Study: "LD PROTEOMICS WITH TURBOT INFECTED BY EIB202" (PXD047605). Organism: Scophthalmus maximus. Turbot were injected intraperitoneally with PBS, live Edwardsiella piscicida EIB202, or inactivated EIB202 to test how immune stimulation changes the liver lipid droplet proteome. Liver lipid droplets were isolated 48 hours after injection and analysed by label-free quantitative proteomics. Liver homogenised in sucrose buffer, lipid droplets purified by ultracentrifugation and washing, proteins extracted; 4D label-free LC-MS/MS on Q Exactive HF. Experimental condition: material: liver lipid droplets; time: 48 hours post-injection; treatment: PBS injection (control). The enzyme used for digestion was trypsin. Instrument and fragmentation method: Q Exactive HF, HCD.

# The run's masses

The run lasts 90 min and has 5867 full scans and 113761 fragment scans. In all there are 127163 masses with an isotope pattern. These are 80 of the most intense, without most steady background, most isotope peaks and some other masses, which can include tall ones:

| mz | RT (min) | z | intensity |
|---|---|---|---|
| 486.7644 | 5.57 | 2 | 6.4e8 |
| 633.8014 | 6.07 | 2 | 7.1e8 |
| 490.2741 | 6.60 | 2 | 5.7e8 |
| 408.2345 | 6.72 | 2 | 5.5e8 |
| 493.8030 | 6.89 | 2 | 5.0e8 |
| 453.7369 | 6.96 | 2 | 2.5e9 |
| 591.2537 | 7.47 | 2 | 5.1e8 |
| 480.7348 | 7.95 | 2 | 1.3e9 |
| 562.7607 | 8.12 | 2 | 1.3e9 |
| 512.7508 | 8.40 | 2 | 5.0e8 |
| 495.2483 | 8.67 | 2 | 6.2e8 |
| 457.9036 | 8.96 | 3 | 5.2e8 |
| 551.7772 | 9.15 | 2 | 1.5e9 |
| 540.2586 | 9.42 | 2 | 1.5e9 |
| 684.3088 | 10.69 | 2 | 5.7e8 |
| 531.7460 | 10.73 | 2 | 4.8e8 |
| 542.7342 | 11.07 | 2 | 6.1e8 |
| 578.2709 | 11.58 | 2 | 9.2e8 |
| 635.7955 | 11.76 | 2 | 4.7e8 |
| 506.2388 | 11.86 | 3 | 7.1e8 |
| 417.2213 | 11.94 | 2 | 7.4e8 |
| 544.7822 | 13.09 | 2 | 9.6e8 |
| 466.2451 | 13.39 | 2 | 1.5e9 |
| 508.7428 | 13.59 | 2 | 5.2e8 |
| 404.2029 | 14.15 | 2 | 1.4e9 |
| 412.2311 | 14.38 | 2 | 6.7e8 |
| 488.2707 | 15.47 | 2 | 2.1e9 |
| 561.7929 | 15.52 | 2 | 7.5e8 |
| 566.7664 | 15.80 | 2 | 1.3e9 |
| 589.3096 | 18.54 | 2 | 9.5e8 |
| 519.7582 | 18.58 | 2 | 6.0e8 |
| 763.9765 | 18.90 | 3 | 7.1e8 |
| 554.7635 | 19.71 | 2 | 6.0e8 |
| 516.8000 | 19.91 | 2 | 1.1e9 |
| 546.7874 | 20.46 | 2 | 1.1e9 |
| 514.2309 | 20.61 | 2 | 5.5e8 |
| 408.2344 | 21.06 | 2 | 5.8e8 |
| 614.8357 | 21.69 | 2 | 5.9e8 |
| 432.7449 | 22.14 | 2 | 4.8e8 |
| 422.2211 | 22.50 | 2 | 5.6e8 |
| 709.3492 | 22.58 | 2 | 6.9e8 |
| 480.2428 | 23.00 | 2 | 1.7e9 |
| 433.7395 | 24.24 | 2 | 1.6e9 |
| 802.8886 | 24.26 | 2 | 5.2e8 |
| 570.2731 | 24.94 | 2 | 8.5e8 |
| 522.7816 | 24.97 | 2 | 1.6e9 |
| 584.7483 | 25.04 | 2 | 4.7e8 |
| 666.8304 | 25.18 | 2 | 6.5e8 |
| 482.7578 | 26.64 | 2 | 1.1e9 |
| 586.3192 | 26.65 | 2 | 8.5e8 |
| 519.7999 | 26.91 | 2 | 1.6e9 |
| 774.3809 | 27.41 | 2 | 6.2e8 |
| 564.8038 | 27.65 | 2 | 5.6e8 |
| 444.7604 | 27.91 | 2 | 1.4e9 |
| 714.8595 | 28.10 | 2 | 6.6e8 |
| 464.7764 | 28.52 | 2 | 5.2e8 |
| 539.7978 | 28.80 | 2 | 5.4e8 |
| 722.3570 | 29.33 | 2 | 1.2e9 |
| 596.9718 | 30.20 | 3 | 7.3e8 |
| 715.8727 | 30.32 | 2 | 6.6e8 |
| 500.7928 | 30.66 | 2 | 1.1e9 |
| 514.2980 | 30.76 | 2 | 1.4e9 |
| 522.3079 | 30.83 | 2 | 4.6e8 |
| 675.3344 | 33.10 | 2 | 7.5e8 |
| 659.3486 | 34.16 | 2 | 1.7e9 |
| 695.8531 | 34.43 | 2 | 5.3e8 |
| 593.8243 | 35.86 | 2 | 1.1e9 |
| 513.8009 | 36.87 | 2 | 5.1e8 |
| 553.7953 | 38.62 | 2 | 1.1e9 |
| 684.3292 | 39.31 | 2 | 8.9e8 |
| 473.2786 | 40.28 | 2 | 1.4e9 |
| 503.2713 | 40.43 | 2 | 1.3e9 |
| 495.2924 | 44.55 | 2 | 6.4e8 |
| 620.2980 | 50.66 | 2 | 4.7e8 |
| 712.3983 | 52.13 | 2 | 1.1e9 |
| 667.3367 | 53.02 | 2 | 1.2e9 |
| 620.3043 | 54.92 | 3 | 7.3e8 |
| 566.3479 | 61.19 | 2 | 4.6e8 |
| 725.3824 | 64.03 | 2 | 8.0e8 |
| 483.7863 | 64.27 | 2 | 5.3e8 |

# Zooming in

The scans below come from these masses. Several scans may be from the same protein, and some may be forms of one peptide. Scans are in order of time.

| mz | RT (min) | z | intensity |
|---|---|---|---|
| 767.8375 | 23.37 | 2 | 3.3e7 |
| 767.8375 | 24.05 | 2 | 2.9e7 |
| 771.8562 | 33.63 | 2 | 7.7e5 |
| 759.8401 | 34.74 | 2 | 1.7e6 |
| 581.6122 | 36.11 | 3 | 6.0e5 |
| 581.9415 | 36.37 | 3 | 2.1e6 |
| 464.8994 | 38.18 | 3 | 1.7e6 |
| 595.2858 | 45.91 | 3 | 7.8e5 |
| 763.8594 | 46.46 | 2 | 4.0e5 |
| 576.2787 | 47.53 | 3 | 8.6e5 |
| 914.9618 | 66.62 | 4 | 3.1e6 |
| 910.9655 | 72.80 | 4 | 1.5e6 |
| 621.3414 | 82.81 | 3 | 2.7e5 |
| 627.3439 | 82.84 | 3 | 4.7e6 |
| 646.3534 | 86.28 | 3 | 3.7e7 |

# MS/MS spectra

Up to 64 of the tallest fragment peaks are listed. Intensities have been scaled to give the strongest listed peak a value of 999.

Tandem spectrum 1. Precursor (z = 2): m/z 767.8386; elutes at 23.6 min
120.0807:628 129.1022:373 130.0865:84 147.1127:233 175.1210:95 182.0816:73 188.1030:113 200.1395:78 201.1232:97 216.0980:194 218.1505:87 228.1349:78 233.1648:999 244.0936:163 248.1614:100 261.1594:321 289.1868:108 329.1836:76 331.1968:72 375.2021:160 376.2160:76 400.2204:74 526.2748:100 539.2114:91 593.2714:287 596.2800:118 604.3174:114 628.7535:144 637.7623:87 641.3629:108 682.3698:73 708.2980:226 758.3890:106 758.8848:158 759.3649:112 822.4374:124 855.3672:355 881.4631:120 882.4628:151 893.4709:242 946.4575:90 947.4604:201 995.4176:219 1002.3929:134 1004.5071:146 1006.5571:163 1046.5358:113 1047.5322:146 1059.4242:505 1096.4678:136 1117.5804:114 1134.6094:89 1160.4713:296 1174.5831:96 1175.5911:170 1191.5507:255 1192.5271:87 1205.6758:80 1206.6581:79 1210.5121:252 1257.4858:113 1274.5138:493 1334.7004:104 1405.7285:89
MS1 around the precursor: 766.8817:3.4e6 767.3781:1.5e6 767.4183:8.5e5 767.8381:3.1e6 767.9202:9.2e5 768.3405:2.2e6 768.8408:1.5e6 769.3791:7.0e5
Peptide call: FINTGM[+15.9949]FDGC[+57.0215]QTK (very high)
Assigned peaks:
120.0807: F immonium
129.1022: y1-H2O
130.0865: y1-NH3
147.1127: y1
188.1030: int(NT-CO)
200.1395: int(IN-CO)
216.0980: int(NT)
228.1349: int(IN)
233.1648: a2
248.1614: y2
261.1594: b2
329.1836: int(INT)
375.2021: b3
376.2160: y3
593.2714: y5
628.7535: y11-H2O++
637.7623: y11++
708.2980: y6
855.3672: y7
1002.3929: y8
1059.4242: y9
1096.4678: y10-CH4SO
1160.4713: y10
1210.5121: y11-CH4SO
1257.4858: y11-NH3
1274.5138: y11

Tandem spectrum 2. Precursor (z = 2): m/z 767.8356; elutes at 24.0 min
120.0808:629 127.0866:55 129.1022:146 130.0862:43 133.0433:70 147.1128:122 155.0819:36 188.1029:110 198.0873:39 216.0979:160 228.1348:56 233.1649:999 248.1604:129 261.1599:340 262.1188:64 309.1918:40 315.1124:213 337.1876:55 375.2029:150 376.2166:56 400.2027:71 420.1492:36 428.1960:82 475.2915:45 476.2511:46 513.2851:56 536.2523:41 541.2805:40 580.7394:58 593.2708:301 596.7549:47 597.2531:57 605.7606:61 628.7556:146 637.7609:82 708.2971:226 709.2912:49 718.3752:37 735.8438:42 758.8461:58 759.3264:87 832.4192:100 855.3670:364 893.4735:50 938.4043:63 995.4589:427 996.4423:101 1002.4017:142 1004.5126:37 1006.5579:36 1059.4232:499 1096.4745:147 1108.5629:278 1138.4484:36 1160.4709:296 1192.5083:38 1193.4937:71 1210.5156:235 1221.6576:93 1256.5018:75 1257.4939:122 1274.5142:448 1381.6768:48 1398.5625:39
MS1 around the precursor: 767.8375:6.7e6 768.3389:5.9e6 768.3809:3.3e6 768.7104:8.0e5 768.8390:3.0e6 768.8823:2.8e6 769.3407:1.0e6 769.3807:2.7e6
The same precursor as scan 1 and at about the same time. The peaks in common include that scan's y5, y6, y7, y8, y9, y10, y11 and y11++.
Peptide call: FINTGM[+15.9949]FDGC[+57.0215]QTK (very high)
Assigned peaks:
120.0808: F immonium
129.1022: y1-H2O
130.0862: y1-NH3
133.0433: C(cam) immonium
147.1128: y1
188.1029: int(NT-CO)
198.0873: int(NT-H2O)
216.0979: int(NT)
228.1348: int(IN)
233.1649: a2
248.1604: y2
261.1599: b2
375.2029: b3
376.2166: y3
476.2511: b4
536.2523: y4
580.7394: y10++
593.2708: y5
605.7606: y11-CH4SO++
628.7556: y11-H2O++
637.7609: y11++
708.2971: y6
759.3264: p-NH3++
855.3670: y7
938.4043: y8-CH4SO
1002.4017: y8
1059.4232: y9
1096.4745: y10-CH4SO
1160.4709: y10
1210.5156: y11-CH4SO
1256.5018: y11-H2O
1257.4939: y11-NH3
1274.5142: y11

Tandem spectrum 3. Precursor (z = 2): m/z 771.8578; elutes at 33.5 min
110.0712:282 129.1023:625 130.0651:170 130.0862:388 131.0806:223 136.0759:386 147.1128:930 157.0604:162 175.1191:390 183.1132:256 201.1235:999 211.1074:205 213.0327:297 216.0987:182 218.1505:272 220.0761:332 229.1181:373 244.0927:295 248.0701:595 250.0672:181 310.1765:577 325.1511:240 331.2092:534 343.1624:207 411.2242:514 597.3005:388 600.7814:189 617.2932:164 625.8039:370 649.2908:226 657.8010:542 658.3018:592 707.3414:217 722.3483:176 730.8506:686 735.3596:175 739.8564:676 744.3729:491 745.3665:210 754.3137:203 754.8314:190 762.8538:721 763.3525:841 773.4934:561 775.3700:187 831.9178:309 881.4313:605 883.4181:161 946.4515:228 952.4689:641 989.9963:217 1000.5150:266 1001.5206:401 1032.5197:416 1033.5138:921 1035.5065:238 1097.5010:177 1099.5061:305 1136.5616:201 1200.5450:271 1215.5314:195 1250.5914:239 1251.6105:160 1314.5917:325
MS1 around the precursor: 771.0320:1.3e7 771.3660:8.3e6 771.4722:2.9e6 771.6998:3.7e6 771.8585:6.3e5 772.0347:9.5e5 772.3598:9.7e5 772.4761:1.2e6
Peptide call: EVNTM[+15.9949]AHFWTYK (very high)
Assigned peaks:
110.0712: H immonium
129.1023: y1-H2O
130.0862: y1-NH3
136.0759: Y immonium
147.1128: y1
201.1235: a2
211.1074: b2-H2O
216.0987: int(NT)
229.1181: b2
310.1765: y2
325.1511: b3-H2O
343.1624: b3
411.2242: y3
597.3005: y4
600.7814: y9++
625.8039: y10-CH4SO++
649.2908: y10-NH3++
657.8010: y10++
658.3018: y10++ M+1
707.3414: y11++
739.8564: p-CH4SO++
744.3729: y5
762.8538: p-H2O++
763.3525: p-NH3++
881.4313: y6
952.4689: y7
1035.5065: y8-CH4SO
1099.5061: y8
1200.5450: y9
1215.5314: b10-H2O
1250.5914: y10-CH4SO
1314.5917: y10

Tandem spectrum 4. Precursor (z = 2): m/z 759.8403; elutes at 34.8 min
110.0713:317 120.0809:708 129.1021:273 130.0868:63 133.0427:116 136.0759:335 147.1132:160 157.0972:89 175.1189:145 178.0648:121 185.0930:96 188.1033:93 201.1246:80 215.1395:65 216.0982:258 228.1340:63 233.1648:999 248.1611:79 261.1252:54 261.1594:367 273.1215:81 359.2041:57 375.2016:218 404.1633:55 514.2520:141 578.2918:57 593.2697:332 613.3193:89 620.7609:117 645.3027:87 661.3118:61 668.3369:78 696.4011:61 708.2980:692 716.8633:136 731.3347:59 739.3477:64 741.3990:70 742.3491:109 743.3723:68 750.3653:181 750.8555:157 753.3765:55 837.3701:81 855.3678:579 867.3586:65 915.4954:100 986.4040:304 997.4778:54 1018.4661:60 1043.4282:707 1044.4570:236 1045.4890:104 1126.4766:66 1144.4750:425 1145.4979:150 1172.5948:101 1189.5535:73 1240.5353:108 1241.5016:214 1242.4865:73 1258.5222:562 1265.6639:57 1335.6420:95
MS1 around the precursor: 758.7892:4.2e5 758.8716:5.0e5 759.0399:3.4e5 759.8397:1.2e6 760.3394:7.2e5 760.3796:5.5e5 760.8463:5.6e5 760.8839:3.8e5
Against scan 2, the neutral mass is about 15.99 Da lighter. Recurring here: scan 2's b2, b3, y1, y2, y5, y6 and y7. Moved by the same mass: scan 2's y8 to 986.4040, y9 to 1043.4282, y10 to 1144.4750, y11 to 1258.5222.
Peptide call: FINTGMFDGC[+57.0215]QTK (very high)
Assigned peaks:
120.0809: F immonium
129.1021: y1-H2O
130.0868: y1-NH3
133.0427: C(cam) immonium
147.1132: y1
188.1033: int(NT-CO)
216.0982: int(NT)
228.1340: int(IN)
233.1648: a2
248.1611: y2
261.1594: b2
273.1215: int(NTG)
375.2016: b3
593.2697: y5
620.7609: y11-H2O++
708.2980: y6
855.3678: y7
986.4040: y8
1043.4282: y9
1126.4766: y10-H2O
1144.4750: y10
1241.5016: y11-NH3
1258.5222: y11

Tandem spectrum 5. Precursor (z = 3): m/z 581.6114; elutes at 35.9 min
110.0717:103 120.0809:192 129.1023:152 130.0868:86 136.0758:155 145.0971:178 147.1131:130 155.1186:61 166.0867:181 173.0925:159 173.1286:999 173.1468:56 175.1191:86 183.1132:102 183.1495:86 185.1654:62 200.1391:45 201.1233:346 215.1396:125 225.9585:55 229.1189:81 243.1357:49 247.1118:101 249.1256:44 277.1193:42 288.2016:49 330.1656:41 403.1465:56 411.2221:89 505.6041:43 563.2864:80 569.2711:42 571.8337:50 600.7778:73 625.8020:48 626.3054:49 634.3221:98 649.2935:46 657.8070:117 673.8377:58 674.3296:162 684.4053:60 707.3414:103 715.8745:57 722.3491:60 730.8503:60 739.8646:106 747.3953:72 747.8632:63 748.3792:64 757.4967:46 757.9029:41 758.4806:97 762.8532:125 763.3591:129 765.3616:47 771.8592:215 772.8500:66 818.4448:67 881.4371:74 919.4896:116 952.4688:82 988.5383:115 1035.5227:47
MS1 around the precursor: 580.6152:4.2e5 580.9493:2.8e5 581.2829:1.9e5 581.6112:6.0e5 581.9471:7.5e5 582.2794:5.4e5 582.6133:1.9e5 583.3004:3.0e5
Compared with scan 3, this peptide measures about 200.11 Da heavier. The peaks in common include scan 3's y1, y3, y6, y7, y9++, y10++ and y11++.
Peptide call: TVEVNTM[+15.9949]AHFWTYK (very high)
Assigned peaks:
110.0717: H immonium
120.0809: F immonium
129.1023: y1-H2O
130.0868: y1-NH3
136.0758: Y immonium
147.1131: y1
173.1286: a2
183.1132: b2-H2O
201.1233: b2
229.1189: int(VE)
330.1656: b3
411.2221: y3
600.7778: y9++
625.8020: y10-CH4SO++
626.3054: b6-H2O
649.2935: y10-NH3++
657.8070: y10++
707.3414: y11++
762.8532: y12-H2O++
763.3591: y12-H2O++ M+1
771.8592: y12++
881.4371: y6
952.4688: y7

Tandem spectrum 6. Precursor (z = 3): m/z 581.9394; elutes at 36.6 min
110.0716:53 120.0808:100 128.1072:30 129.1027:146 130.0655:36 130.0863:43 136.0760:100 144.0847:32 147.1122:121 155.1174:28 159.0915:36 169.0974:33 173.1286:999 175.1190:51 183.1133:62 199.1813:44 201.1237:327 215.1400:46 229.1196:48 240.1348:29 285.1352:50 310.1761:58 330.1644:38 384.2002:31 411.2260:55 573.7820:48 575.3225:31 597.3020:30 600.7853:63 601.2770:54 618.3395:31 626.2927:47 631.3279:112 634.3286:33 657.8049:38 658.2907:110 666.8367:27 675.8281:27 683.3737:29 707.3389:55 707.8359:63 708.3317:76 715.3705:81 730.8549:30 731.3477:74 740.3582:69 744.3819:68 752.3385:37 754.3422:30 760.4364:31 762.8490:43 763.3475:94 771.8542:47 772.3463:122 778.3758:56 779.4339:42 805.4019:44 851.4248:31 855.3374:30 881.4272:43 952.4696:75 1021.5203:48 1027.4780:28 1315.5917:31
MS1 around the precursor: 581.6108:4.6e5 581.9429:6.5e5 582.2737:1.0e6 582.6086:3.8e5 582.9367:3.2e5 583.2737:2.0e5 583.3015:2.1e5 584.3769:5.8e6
Compared with scan 5, the neutral mass is about 0.98 Da heavier. Recurring here: scan 5's b2, b3, y1, y3, y6, y7 and y9++. Moved by the same mass, divided by the ion's charge: scan 5's y10++ to 658.2907, y11++ to 707.8359, y12++ to 772.3463.
Peptide call: TVEVN[+0.9840]TM[+15.9949]AHFWTYK (very high)
Assigned peaks:
110.0716: H immonium
120.0808: F immonium
129.1027: y1-H2O
130.0863: y1-NH3
136.0760: Y immonium
147.1122: y1
159.0915: W immonium
173.1286: a2
183.1133: b2-H2O
201.1237: b2
229.1196: int(VE)
285.1352: int(HF)
310.1761: y2
330.1644: b3
411.2260: y3
597.3020: y4
600.7853: y9++
626.2927: y10-CH4SO++
658.2907: y10++
675.8281: y11-CH4SO++
707.8359: y11++
708.3317: y11++ M+1
744.3819: y5
763.3475: y12-H2O++
772.3463: y12++
881.4272: y6
952.4696: y7
1315.5917: y10

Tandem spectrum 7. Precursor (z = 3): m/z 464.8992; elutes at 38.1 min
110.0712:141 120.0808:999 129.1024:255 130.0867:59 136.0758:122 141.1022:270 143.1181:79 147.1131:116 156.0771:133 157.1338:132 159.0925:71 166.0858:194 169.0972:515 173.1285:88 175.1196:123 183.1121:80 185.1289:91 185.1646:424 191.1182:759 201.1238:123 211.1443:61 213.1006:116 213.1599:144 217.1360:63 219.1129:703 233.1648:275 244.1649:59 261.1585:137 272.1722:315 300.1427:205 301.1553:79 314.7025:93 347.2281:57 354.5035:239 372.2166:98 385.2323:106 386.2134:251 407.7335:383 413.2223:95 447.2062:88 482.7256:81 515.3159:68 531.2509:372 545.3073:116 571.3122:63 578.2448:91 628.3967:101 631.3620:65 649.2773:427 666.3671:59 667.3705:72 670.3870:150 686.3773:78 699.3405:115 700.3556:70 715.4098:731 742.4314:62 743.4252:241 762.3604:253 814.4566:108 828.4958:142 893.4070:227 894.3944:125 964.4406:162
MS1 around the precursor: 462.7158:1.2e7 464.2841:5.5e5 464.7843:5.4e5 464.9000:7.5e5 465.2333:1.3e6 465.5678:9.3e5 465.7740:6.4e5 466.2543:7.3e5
Peptide call: AFLPAMIANNHGH (very high)
Assigned peaks:
110.0712: H immonium
120.0808: F immonium
156.0771: y1
191.1182: a2
213.1006: y2
219.1129: b2
354.5035: y10+++
413.2223: int(LPAM)
447.2062: y8++
482.7256: y9++
531.2509: y10++
578.2448: y5
649.2773: y6
762.3604: y7
893.4070: y8
964.4406: y9

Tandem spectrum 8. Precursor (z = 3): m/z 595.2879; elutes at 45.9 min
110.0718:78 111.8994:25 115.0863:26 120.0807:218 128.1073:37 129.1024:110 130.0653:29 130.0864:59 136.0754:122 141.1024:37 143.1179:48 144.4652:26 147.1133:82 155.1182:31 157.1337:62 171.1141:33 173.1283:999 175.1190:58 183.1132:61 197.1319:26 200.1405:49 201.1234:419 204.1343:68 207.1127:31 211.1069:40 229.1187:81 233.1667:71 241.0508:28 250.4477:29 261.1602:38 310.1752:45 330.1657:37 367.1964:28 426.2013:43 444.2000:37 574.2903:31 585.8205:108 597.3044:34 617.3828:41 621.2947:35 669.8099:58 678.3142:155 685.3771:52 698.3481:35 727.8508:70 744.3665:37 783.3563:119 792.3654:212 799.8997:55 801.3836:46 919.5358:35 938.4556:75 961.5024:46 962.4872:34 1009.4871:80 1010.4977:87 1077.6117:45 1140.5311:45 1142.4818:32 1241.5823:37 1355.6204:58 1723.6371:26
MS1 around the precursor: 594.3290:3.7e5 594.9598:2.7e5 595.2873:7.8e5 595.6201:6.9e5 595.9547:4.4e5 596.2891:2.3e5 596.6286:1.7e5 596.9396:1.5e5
Compared with scan 5, this peptide measures about 41.03 Da heavier. Shared peaks include scan 5's b2, b3 and y1. Moved by the same mass, divided by the ion's charge: scan 5's y9++ to 621.2947, y10++ to 678.3142, y11++ to 727.8508, y12++ to 792.3654.
Peptide call: TVEVNTMAH[+57.0215]FWTYK (moderate)
Assigned peaks:
110.0718: H immonium
120.0807: F immonium
129.1024: y1-H2O
130.0864: y1-NH3
136.0754: Y immonium
147.1133: y1
173.1283: a2
183.1132: b2-H2O
201.1234: b2
211.1069: int(VE-H2O)
229.1187: int(VE)
310.1752: y2
330.1657: b3
597.3044: y4
621.2947: y9++
669.8099: y10-NH3++
678.3142: y10++
727.8508: y11++
744.3665: y5
783.3563: y12-H2O++
792.3654: y12++
938.4556: y6
1009.4871: y7
1010.4977: y7 M+1
1140.5311: y8
1241.5823: y9
1355.6204: y10

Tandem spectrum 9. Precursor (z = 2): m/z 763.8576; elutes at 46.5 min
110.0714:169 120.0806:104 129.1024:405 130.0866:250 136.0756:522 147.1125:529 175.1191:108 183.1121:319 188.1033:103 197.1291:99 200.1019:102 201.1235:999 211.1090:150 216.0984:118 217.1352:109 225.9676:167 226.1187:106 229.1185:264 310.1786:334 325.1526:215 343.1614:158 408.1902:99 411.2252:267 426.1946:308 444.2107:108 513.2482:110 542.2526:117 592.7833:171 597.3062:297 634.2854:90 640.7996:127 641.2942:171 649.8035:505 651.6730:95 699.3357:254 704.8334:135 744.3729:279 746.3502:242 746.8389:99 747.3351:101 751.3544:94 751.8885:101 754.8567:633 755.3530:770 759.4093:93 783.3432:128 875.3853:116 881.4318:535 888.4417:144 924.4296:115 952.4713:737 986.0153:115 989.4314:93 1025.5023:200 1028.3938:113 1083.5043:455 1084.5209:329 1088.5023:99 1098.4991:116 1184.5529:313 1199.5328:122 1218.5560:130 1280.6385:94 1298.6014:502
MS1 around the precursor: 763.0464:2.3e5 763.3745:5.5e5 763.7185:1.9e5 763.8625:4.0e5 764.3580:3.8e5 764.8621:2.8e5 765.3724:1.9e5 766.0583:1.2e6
Relative to scan 3, the neutral mass is about 16.00 Da lighter. The peaks in common include that scan's b3, y1, y2, y3, y4, y5, y6 and y7. Shifted by that mass, divided by the ion's charge: scan 3's y8 to 1083.5043, y9 to 1184.5529, y9++ to 592.7833, y10 to 1298.6014, y10++ to 649.8035.
Peptide call: EVNTMAHFWTYK (very high)
Assigned peaks:
110.0714: H immonium
120.0806: F immonium
129.1024: y1-H2O
130.0866: y1-NH3
136.0756: Y immonium
147.1125: y1
188.1033: int(NT-CO)
201.1235: a2
211.1090: b2-H2O
216.0984: int(NT)
229.1185: b2
310.1786: y2
325.1526: b3-H2O
343.1614: b3
411.2252: y3
426.1946: b4-H2O
444.2107: b4
542.2526: y8++
592.7833: y9++
597.3062: y4
640.7996: y10-H2O++
641.2942: y10-NH3++
649.8035: y10++
699.3357: y11++
744.3729: y5
754.8567: p-H2O++
755.3530: p-NH3++
783.3432: b7
881.4318: y6
952.4713: y7
1083.5043: y8
1098.4991: b9-H2O
1184.5529: y9
1199.5328: b10-H2O
1298.6014: y10

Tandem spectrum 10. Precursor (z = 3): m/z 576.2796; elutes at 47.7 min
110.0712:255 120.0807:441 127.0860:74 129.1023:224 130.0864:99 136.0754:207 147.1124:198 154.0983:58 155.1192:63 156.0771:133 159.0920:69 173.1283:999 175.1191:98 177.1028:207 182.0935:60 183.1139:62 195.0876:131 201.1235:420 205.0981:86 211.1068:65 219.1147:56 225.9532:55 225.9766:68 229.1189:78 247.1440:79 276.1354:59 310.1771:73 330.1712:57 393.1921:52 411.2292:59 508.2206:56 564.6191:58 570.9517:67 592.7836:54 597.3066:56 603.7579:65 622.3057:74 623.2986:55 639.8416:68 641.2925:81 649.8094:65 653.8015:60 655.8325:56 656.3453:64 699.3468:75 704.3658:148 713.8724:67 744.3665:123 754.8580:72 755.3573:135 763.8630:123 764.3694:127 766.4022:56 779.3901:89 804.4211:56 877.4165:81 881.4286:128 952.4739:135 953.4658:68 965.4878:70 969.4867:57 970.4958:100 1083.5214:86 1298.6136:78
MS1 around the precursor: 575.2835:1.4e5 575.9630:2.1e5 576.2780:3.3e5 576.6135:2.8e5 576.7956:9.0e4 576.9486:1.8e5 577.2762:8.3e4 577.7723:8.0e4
Relative to scan 5, this peptide measures about 16.00 Da lighter. Shared peaks include scan 5's b2, b3, y1, y3, y6 and y7. Moved by the same mass, divided by the ion's charge: scan 5's y9++ to 592.7836, y10++ to 649.8094, y11++ to 699.3468, y12++ to 763.8630.
Peptide call: TVEVNTMAHFWTYK (very high)
Assigned peaks:
110.0712: H immonium
120.0807: F immonium
129.1023: y1-H2O
130.0864: y1-NH3
136.0754: Y immonium
147.1124: y1
159.0920: W immonium
173.1283: a2
183.1139: b2-H2O
201.1235: b2
211.1068: int(VE-H2O)
229.1189: int(VE)
310.1771: y2
330.1712: b3
411.2292: y3
592.7836: y9++
597.3066: y4
641.2925: y10-NH3++
649.8094: y10++
699.3468: y11++
744.3665: y5
754.8580: y12-H2O++
755.3573: y12-NH3++
763.8630: y12++
764.3694: y12++ M+1
881.4286: y6
952.4739: y7
1083.5214: y8
1298.6136: y10

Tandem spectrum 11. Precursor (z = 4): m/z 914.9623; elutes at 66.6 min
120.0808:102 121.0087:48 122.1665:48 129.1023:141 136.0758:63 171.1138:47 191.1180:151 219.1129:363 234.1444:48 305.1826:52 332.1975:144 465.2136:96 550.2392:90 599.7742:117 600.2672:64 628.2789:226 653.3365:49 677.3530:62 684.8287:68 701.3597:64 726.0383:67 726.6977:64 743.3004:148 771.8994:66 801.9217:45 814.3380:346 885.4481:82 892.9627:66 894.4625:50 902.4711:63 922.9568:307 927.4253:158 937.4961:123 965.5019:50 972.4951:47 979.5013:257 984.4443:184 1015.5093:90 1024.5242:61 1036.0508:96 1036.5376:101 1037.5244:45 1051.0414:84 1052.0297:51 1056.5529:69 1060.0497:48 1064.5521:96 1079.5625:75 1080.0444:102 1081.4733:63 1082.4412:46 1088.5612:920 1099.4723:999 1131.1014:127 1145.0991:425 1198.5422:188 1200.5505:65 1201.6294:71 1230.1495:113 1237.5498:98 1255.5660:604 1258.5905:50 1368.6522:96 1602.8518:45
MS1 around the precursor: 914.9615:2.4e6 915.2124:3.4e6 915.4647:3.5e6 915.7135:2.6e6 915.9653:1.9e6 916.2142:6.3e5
Peptide call: AFLPAM[+15.9949]IANNHGHLVSIASSAGLIGVN[+0.9840]GLADYC[+57.0215]ASK (high)
Assigned peaks:
120.0808: F immonium
129.1023: y1-H2O
136.0758: Y immonium
171.1138: int(GL)
191.1180: a2
219.1129: b2
234.1444: y2
305.1826: y3
332.1975: b3
465.2136: y4
550.2392: y10++
599.7742: y11++
628.2789: y5
684.8287: y13++
726.0383: b22+++
743.3004: y6
801.9217: b15++
814.3380: y7
892.9627: b17-H2O++
927.4253: y8
937.4961: b18++
972.4951: b19-NH3++
984.4443: y9
1015.5093: b20-H2O++
1024.5242: b20++
1051.0414: b21-H2O++
1060.0497: b21++
1079.5625: b22-H2O++
1080.0444: b22-NH3++
1081.4733: y10-H2O
1082.4412: y10-NH3
1088.5612: b22++
1099.4723: y10
1145.0991: b23++
1198.5422: y11
1201.6294: b24++
1230.1495: b25++
1237.5498: y12-H2O
1255.5660: y12
1368.6522: y13

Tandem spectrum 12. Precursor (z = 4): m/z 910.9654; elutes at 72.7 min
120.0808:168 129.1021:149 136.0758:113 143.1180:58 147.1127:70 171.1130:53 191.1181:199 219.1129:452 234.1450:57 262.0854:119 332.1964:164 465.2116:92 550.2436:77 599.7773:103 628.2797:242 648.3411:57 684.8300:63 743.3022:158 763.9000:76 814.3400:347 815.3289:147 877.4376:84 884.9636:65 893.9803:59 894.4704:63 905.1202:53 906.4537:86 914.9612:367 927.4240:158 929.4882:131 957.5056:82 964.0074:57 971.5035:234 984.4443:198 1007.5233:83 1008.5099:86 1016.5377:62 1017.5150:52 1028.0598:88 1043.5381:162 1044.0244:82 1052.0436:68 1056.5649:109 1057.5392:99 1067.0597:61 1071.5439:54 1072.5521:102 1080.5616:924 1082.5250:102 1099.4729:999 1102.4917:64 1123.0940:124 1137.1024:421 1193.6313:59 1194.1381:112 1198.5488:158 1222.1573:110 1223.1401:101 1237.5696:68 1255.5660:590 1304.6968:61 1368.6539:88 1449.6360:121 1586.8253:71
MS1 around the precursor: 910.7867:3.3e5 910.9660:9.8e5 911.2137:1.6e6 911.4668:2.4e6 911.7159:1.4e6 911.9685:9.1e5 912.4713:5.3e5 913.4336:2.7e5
Compared with scan 11, this peptide measures about 15.99 Da lighter. The peaks in common include that scan's y9, y10, y10++, y11, y11++, y12, y13 and y13++. Shifted by that mass, divided by the ion's charge: scan 11's b20++ to 1016.5377, b21++ to 1052.0436, b22++ to 1080.5616, b23++ to 1137.1024, b24++ to 1193.6313.
Peptide call: AFLPAMIANNHGHLVSIASSAGLIGVN[+0.9840]GLADYC[+57.0215]ASK (very high)
Assigned peaks:
120.0808: F immonium
129.1021: y1-H2O
136.0758: Y immonium
143.1180: int(GL-CO)
147.1127: y1
171.1130: int(GL)
191.1181: a2
219.1129: b2
234.1450: y2
332.1964: b3
465.2116: y4
550.2436: y10++
599.7773: y11++
628.2797: y5
684.8300: y13++
743.3022: y6
814.3400: y7
884.9636: b17-H2O++
893.9803: b17++
906.4537: p-H2O++++
927.4240: y8
929.4882: b9
964.0074: b19-H2O++
984.4443: y9
1007.5233: b20-H2O++
1016.5377: b20++
1043.5381: b10
1052.0436: b21++
1071.5439: y32+++
1080.5616: b22++
1099.4729: y10
1137.1024: b23++
1193.6313: b24++
1194.1381: b24++ M+1
1198.5488: y11
1222.1573: b25++
1237.5696: y12-H2O
1255.5660: y12
1368.6539: y13
1586.8253: b15

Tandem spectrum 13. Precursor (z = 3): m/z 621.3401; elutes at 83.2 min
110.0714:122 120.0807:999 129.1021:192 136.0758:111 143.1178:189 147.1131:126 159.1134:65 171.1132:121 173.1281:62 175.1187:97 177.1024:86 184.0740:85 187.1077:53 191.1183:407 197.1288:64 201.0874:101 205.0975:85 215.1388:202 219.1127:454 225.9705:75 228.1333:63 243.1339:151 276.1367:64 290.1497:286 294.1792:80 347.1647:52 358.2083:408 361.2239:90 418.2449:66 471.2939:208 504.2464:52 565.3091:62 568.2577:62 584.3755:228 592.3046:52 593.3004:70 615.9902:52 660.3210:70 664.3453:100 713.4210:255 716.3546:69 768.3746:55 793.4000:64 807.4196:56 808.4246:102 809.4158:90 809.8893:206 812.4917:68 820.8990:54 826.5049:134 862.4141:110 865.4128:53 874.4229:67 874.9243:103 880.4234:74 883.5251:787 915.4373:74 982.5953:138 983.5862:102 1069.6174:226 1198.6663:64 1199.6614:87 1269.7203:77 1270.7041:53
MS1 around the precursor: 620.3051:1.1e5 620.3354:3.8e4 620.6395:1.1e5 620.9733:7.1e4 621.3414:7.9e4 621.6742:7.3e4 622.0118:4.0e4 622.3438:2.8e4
Peptide call: FAAVGFAESVGLELLAT[-18.0106]GK (high)
Assigned peaks:
120.0807: F immonium
129.1021: y1-H2O
143.1178: int(AV-CO)
147.1131: y1
171.1132: int(AV)
177.1024: int(GF-CO)
187.1077: y2-NH3
191.1183: a2
201.0874: int(AE)
205.0975: int(GF)
215.1388: int(LE-CO)
219.1127: b2
228.1333: int(AVG)
243.1339: int(LE)
276.1367: int(GFA)
290.1497: b3
358.2083: y4
471.2939: y5
584.3755: y6
664.3453: b7
713.4210: y7
826.5049: y8
862.4141: b9-H2O
880.4234: b9
883.5251: y9
982.5953: y10
1069.6174: y11
1198.6663: y12
1199.6614: y12 M+1
1269.7203: y13

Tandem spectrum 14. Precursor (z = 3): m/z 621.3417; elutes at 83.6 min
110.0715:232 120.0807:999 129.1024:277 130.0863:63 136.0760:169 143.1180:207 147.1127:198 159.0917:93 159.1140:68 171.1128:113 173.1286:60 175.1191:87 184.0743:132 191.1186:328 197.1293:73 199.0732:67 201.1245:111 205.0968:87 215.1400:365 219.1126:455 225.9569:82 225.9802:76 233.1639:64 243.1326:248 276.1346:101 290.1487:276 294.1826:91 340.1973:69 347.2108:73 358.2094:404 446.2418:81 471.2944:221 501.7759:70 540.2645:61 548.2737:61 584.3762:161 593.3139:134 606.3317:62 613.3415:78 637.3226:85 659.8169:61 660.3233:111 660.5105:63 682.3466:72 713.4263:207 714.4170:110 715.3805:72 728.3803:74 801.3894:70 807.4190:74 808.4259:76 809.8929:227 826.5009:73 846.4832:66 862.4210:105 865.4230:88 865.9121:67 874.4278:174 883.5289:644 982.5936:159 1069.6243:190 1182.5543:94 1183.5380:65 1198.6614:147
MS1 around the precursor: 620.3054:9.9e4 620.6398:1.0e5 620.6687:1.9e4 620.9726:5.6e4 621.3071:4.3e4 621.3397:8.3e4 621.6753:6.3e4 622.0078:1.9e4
Same precursor as scan 13 and at about the same time. Shared peaks include that scan's y5, y6, y7, y8, y9, y10, y11 and y12.
Peptide call: FAAVGFAESVGLELLAT[-18.0106]GK (high)
Assigned peaks:
120.0807: F immonium
129.1024: y1-H2O
130.0863: y1-NH3
143.1180: int(AV-CO)
147.1127: y1
171.1128: int(AV)
191.1186: a2
205.0968: int(GF)
215.1400: int(LE-CO)
219.1126: b2
243.1326: int(LE)
276.1346: int(GFA)
290.1487: b3
340.1973: y4-H2O
358.2094: y4
446.2418: b5
471.2944: y5
584.3762: y6
593.3139: b6
713.4263: y7
826.5009: y8
862.4210: b9-H2O
883.5289: y9
982.5936: y10
1069.6243: y11
1198.6614: y12

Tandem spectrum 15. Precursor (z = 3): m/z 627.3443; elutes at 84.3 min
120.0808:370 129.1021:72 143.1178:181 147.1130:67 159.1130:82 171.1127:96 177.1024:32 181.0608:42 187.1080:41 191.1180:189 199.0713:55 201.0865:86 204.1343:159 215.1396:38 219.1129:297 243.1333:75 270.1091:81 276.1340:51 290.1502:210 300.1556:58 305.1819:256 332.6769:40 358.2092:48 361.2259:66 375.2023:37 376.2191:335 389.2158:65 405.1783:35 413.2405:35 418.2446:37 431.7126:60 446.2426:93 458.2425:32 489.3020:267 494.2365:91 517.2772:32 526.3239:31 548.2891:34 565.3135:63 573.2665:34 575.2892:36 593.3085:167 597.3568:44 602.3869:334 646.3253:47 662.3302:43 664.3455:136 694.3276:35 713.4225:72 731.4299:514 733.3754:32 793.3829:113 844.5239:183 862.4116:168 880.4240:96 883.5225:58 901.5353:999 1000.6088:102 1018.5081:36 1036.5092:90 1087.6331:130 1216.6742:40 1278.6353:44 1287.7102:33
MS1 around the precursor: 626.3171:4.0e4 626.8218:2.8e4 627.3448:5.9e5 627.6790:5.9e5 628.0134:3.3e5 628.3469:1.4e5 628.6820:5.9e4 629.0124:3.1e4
Compared with scan 14, this peptide measures about 18.01 Da heavier. The peaks in common include that scan's b2, b3, b5, b6 and y1. Shifted by that mass: scan 14's y4 to 376.2191, y5 to 489.3020, y6 to 602.3869, y7 to 731.4299, y9 to 901.5353.
Peptide call: FAAVGFAESVGLELLATGK (very high)
Assigned peaks:
120.0808: F immonium
129.1021: y1-H2O
143.1178: int(AV-CO)
147.1130: y1
171.1127: int(AV)
187.1080: y2-NH3
191.1180: a2
201.0865: int(AE)
204.1343: y2
215.1396: int(LE-CO)
219.1129: b2
243.1333: int(LE)
276.1340: int(GFA)
290.1502: b3
300.1556: int(GLE)
305.1819: y3
358.2092: y4-H2O
361.2259: a4
375.2023: int(AVGF)
376.2191: y4
389.2158: b4
405.1783: int(GFAE)
413.2405: int(GLEL)
418.2446: a5
446.2426: b5
489.3020: y5
565.3135: a6
593.3085: b6
602.3869: y6
664.3455: b7
713.4225: y7-H2O
731.4299: y7
793.3829: b8
862.4116: b9-H2O
880.4240: b9
883.5225: y9-H2O
901.5353: y9
1000.6088: y10
1018.5081: b11-H2O
1036.5092: b11
1087.6331: y11
1216.6742: y12
1278.6353: b13
1287.7102: y13

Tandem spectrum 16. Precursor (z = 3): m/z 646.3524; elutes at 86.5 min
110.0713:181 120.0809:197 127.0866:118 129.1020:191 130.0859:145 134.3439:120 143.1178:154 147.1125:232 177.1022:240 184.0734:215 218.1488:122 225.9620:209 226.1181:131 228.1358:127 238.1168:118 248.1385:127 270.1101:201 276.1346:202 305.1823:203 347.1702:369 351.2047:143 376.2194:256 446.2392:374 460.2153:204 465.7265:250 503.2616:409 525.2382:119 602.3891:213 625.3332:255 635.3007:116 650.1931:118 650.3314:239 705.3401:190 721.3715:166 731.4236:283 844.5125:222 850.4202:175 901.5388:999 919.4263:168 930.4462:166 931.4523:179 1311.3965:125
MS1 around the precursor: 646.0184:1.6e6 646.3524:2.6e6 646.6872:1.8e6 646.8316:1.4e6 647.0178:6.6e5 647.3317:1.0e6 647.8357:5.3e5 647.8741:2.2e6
Relative to scan 15, this peptide measures about 57.02 Da heavier. Recurring here: that scan's y1, y3, y4, y6, y7 and y9. Moved by the same mass: scan 15's b2 to 276.1346, b3 to 347.1702, b4 to 446.2392, b5 to 503.2616, b6 to 650.3314.
Peptide call: [+57.0215]-FAAVGFAESVGLELLATGK (moderate)
Assigned peaks:
120.0809: F immonium
129.1020: y1-H2O
130.0859: y1-NH3
147.1125: y1
177.1022: a1
228.1358: int(AVG)
248.1385: a2
276.1346: b2
305.1823: y3
347.1702: b3
376.2194: y4
446.2392: b4
503.2616: b5
602.3891: y6
650.3314: b6
721.3715: b7
731.4236: y7
844.5125: y8
850.4202: b8
901.5388: y9
919.4263: b9-H2O

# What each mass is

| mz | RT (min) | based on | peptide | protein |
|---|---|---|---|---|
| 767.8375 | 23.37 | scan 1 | FINTGM[+15.9949]FDGC[+57.0215]QTK | sdr16c5a |
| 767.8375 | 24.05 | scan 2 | FINTGM[+15.9949]FDGC[+57.0215]QTK | sdr16c5a |
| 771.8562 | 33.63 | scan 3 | EVNTM[+15.9949]AHFWTYK | sdr16c5a |
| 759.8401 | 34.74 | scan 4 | FINTGMFDGC[+57.0215]QTK | sdr16c5a |
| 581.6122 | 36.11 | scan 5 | TVEVNTM[+15.9949]AHFWTYK | sdr16c5a |
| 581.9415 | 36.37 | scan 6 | TVEVN[+0.9840]TM[+15.9949]AHFWTYK | sdr16c5a |
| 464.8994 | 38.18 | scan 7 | AFLPAMIANNHGH | sdr16c5a |
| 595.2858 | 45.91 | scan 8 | TVEVNTMAH[+57.0215]FWTYK (uncertain) | sdr16c5a, if the peptide is right |
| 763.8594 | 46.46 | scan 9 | EVNTMAHFWTYK | sdr16c5a |
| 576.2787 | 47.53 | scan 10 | TVEVNTMAHFWTYK | sdr16c5a |
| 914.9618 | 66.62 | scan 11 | AFLPAM[+15.9949]IANNHGHLVSIASSAGLIGVN[+0.9840]GLADYC[+57.0215]ASK | sdr16c5a |
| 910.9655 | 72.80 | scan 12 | AFLPAMIANNHGHLVSIASSAGLIGVN[+0.9840]GLADYC[+57.0215]ASK | sdr16c5a |
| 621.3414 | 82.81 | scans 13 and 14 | FAAVGFAESVGLELLAT[-18.0106]GK | sdr16c5a |
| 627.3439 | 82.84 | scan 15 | FAAVGFAESVGLELLATGK | sdr16c5a |
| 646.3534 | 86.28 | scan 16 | [+57.0215]-FAAVGFAESVGLELLATGK (uncertain) | sdr16c5a, if the peptide is right |

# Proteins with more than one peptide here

- Scans 1, 2, 3, 4, 5, 6, 7, 9, 10, 11, 12, 13, 14 and 15: 6 peptides of Putative epidermal retinol dehydrogenase 2 (sdr16c5a, A0A2U9BM19). These scans cover residues 141-209 and 221-233 of its 306 residues. Scans 8 and 16 may belong here too.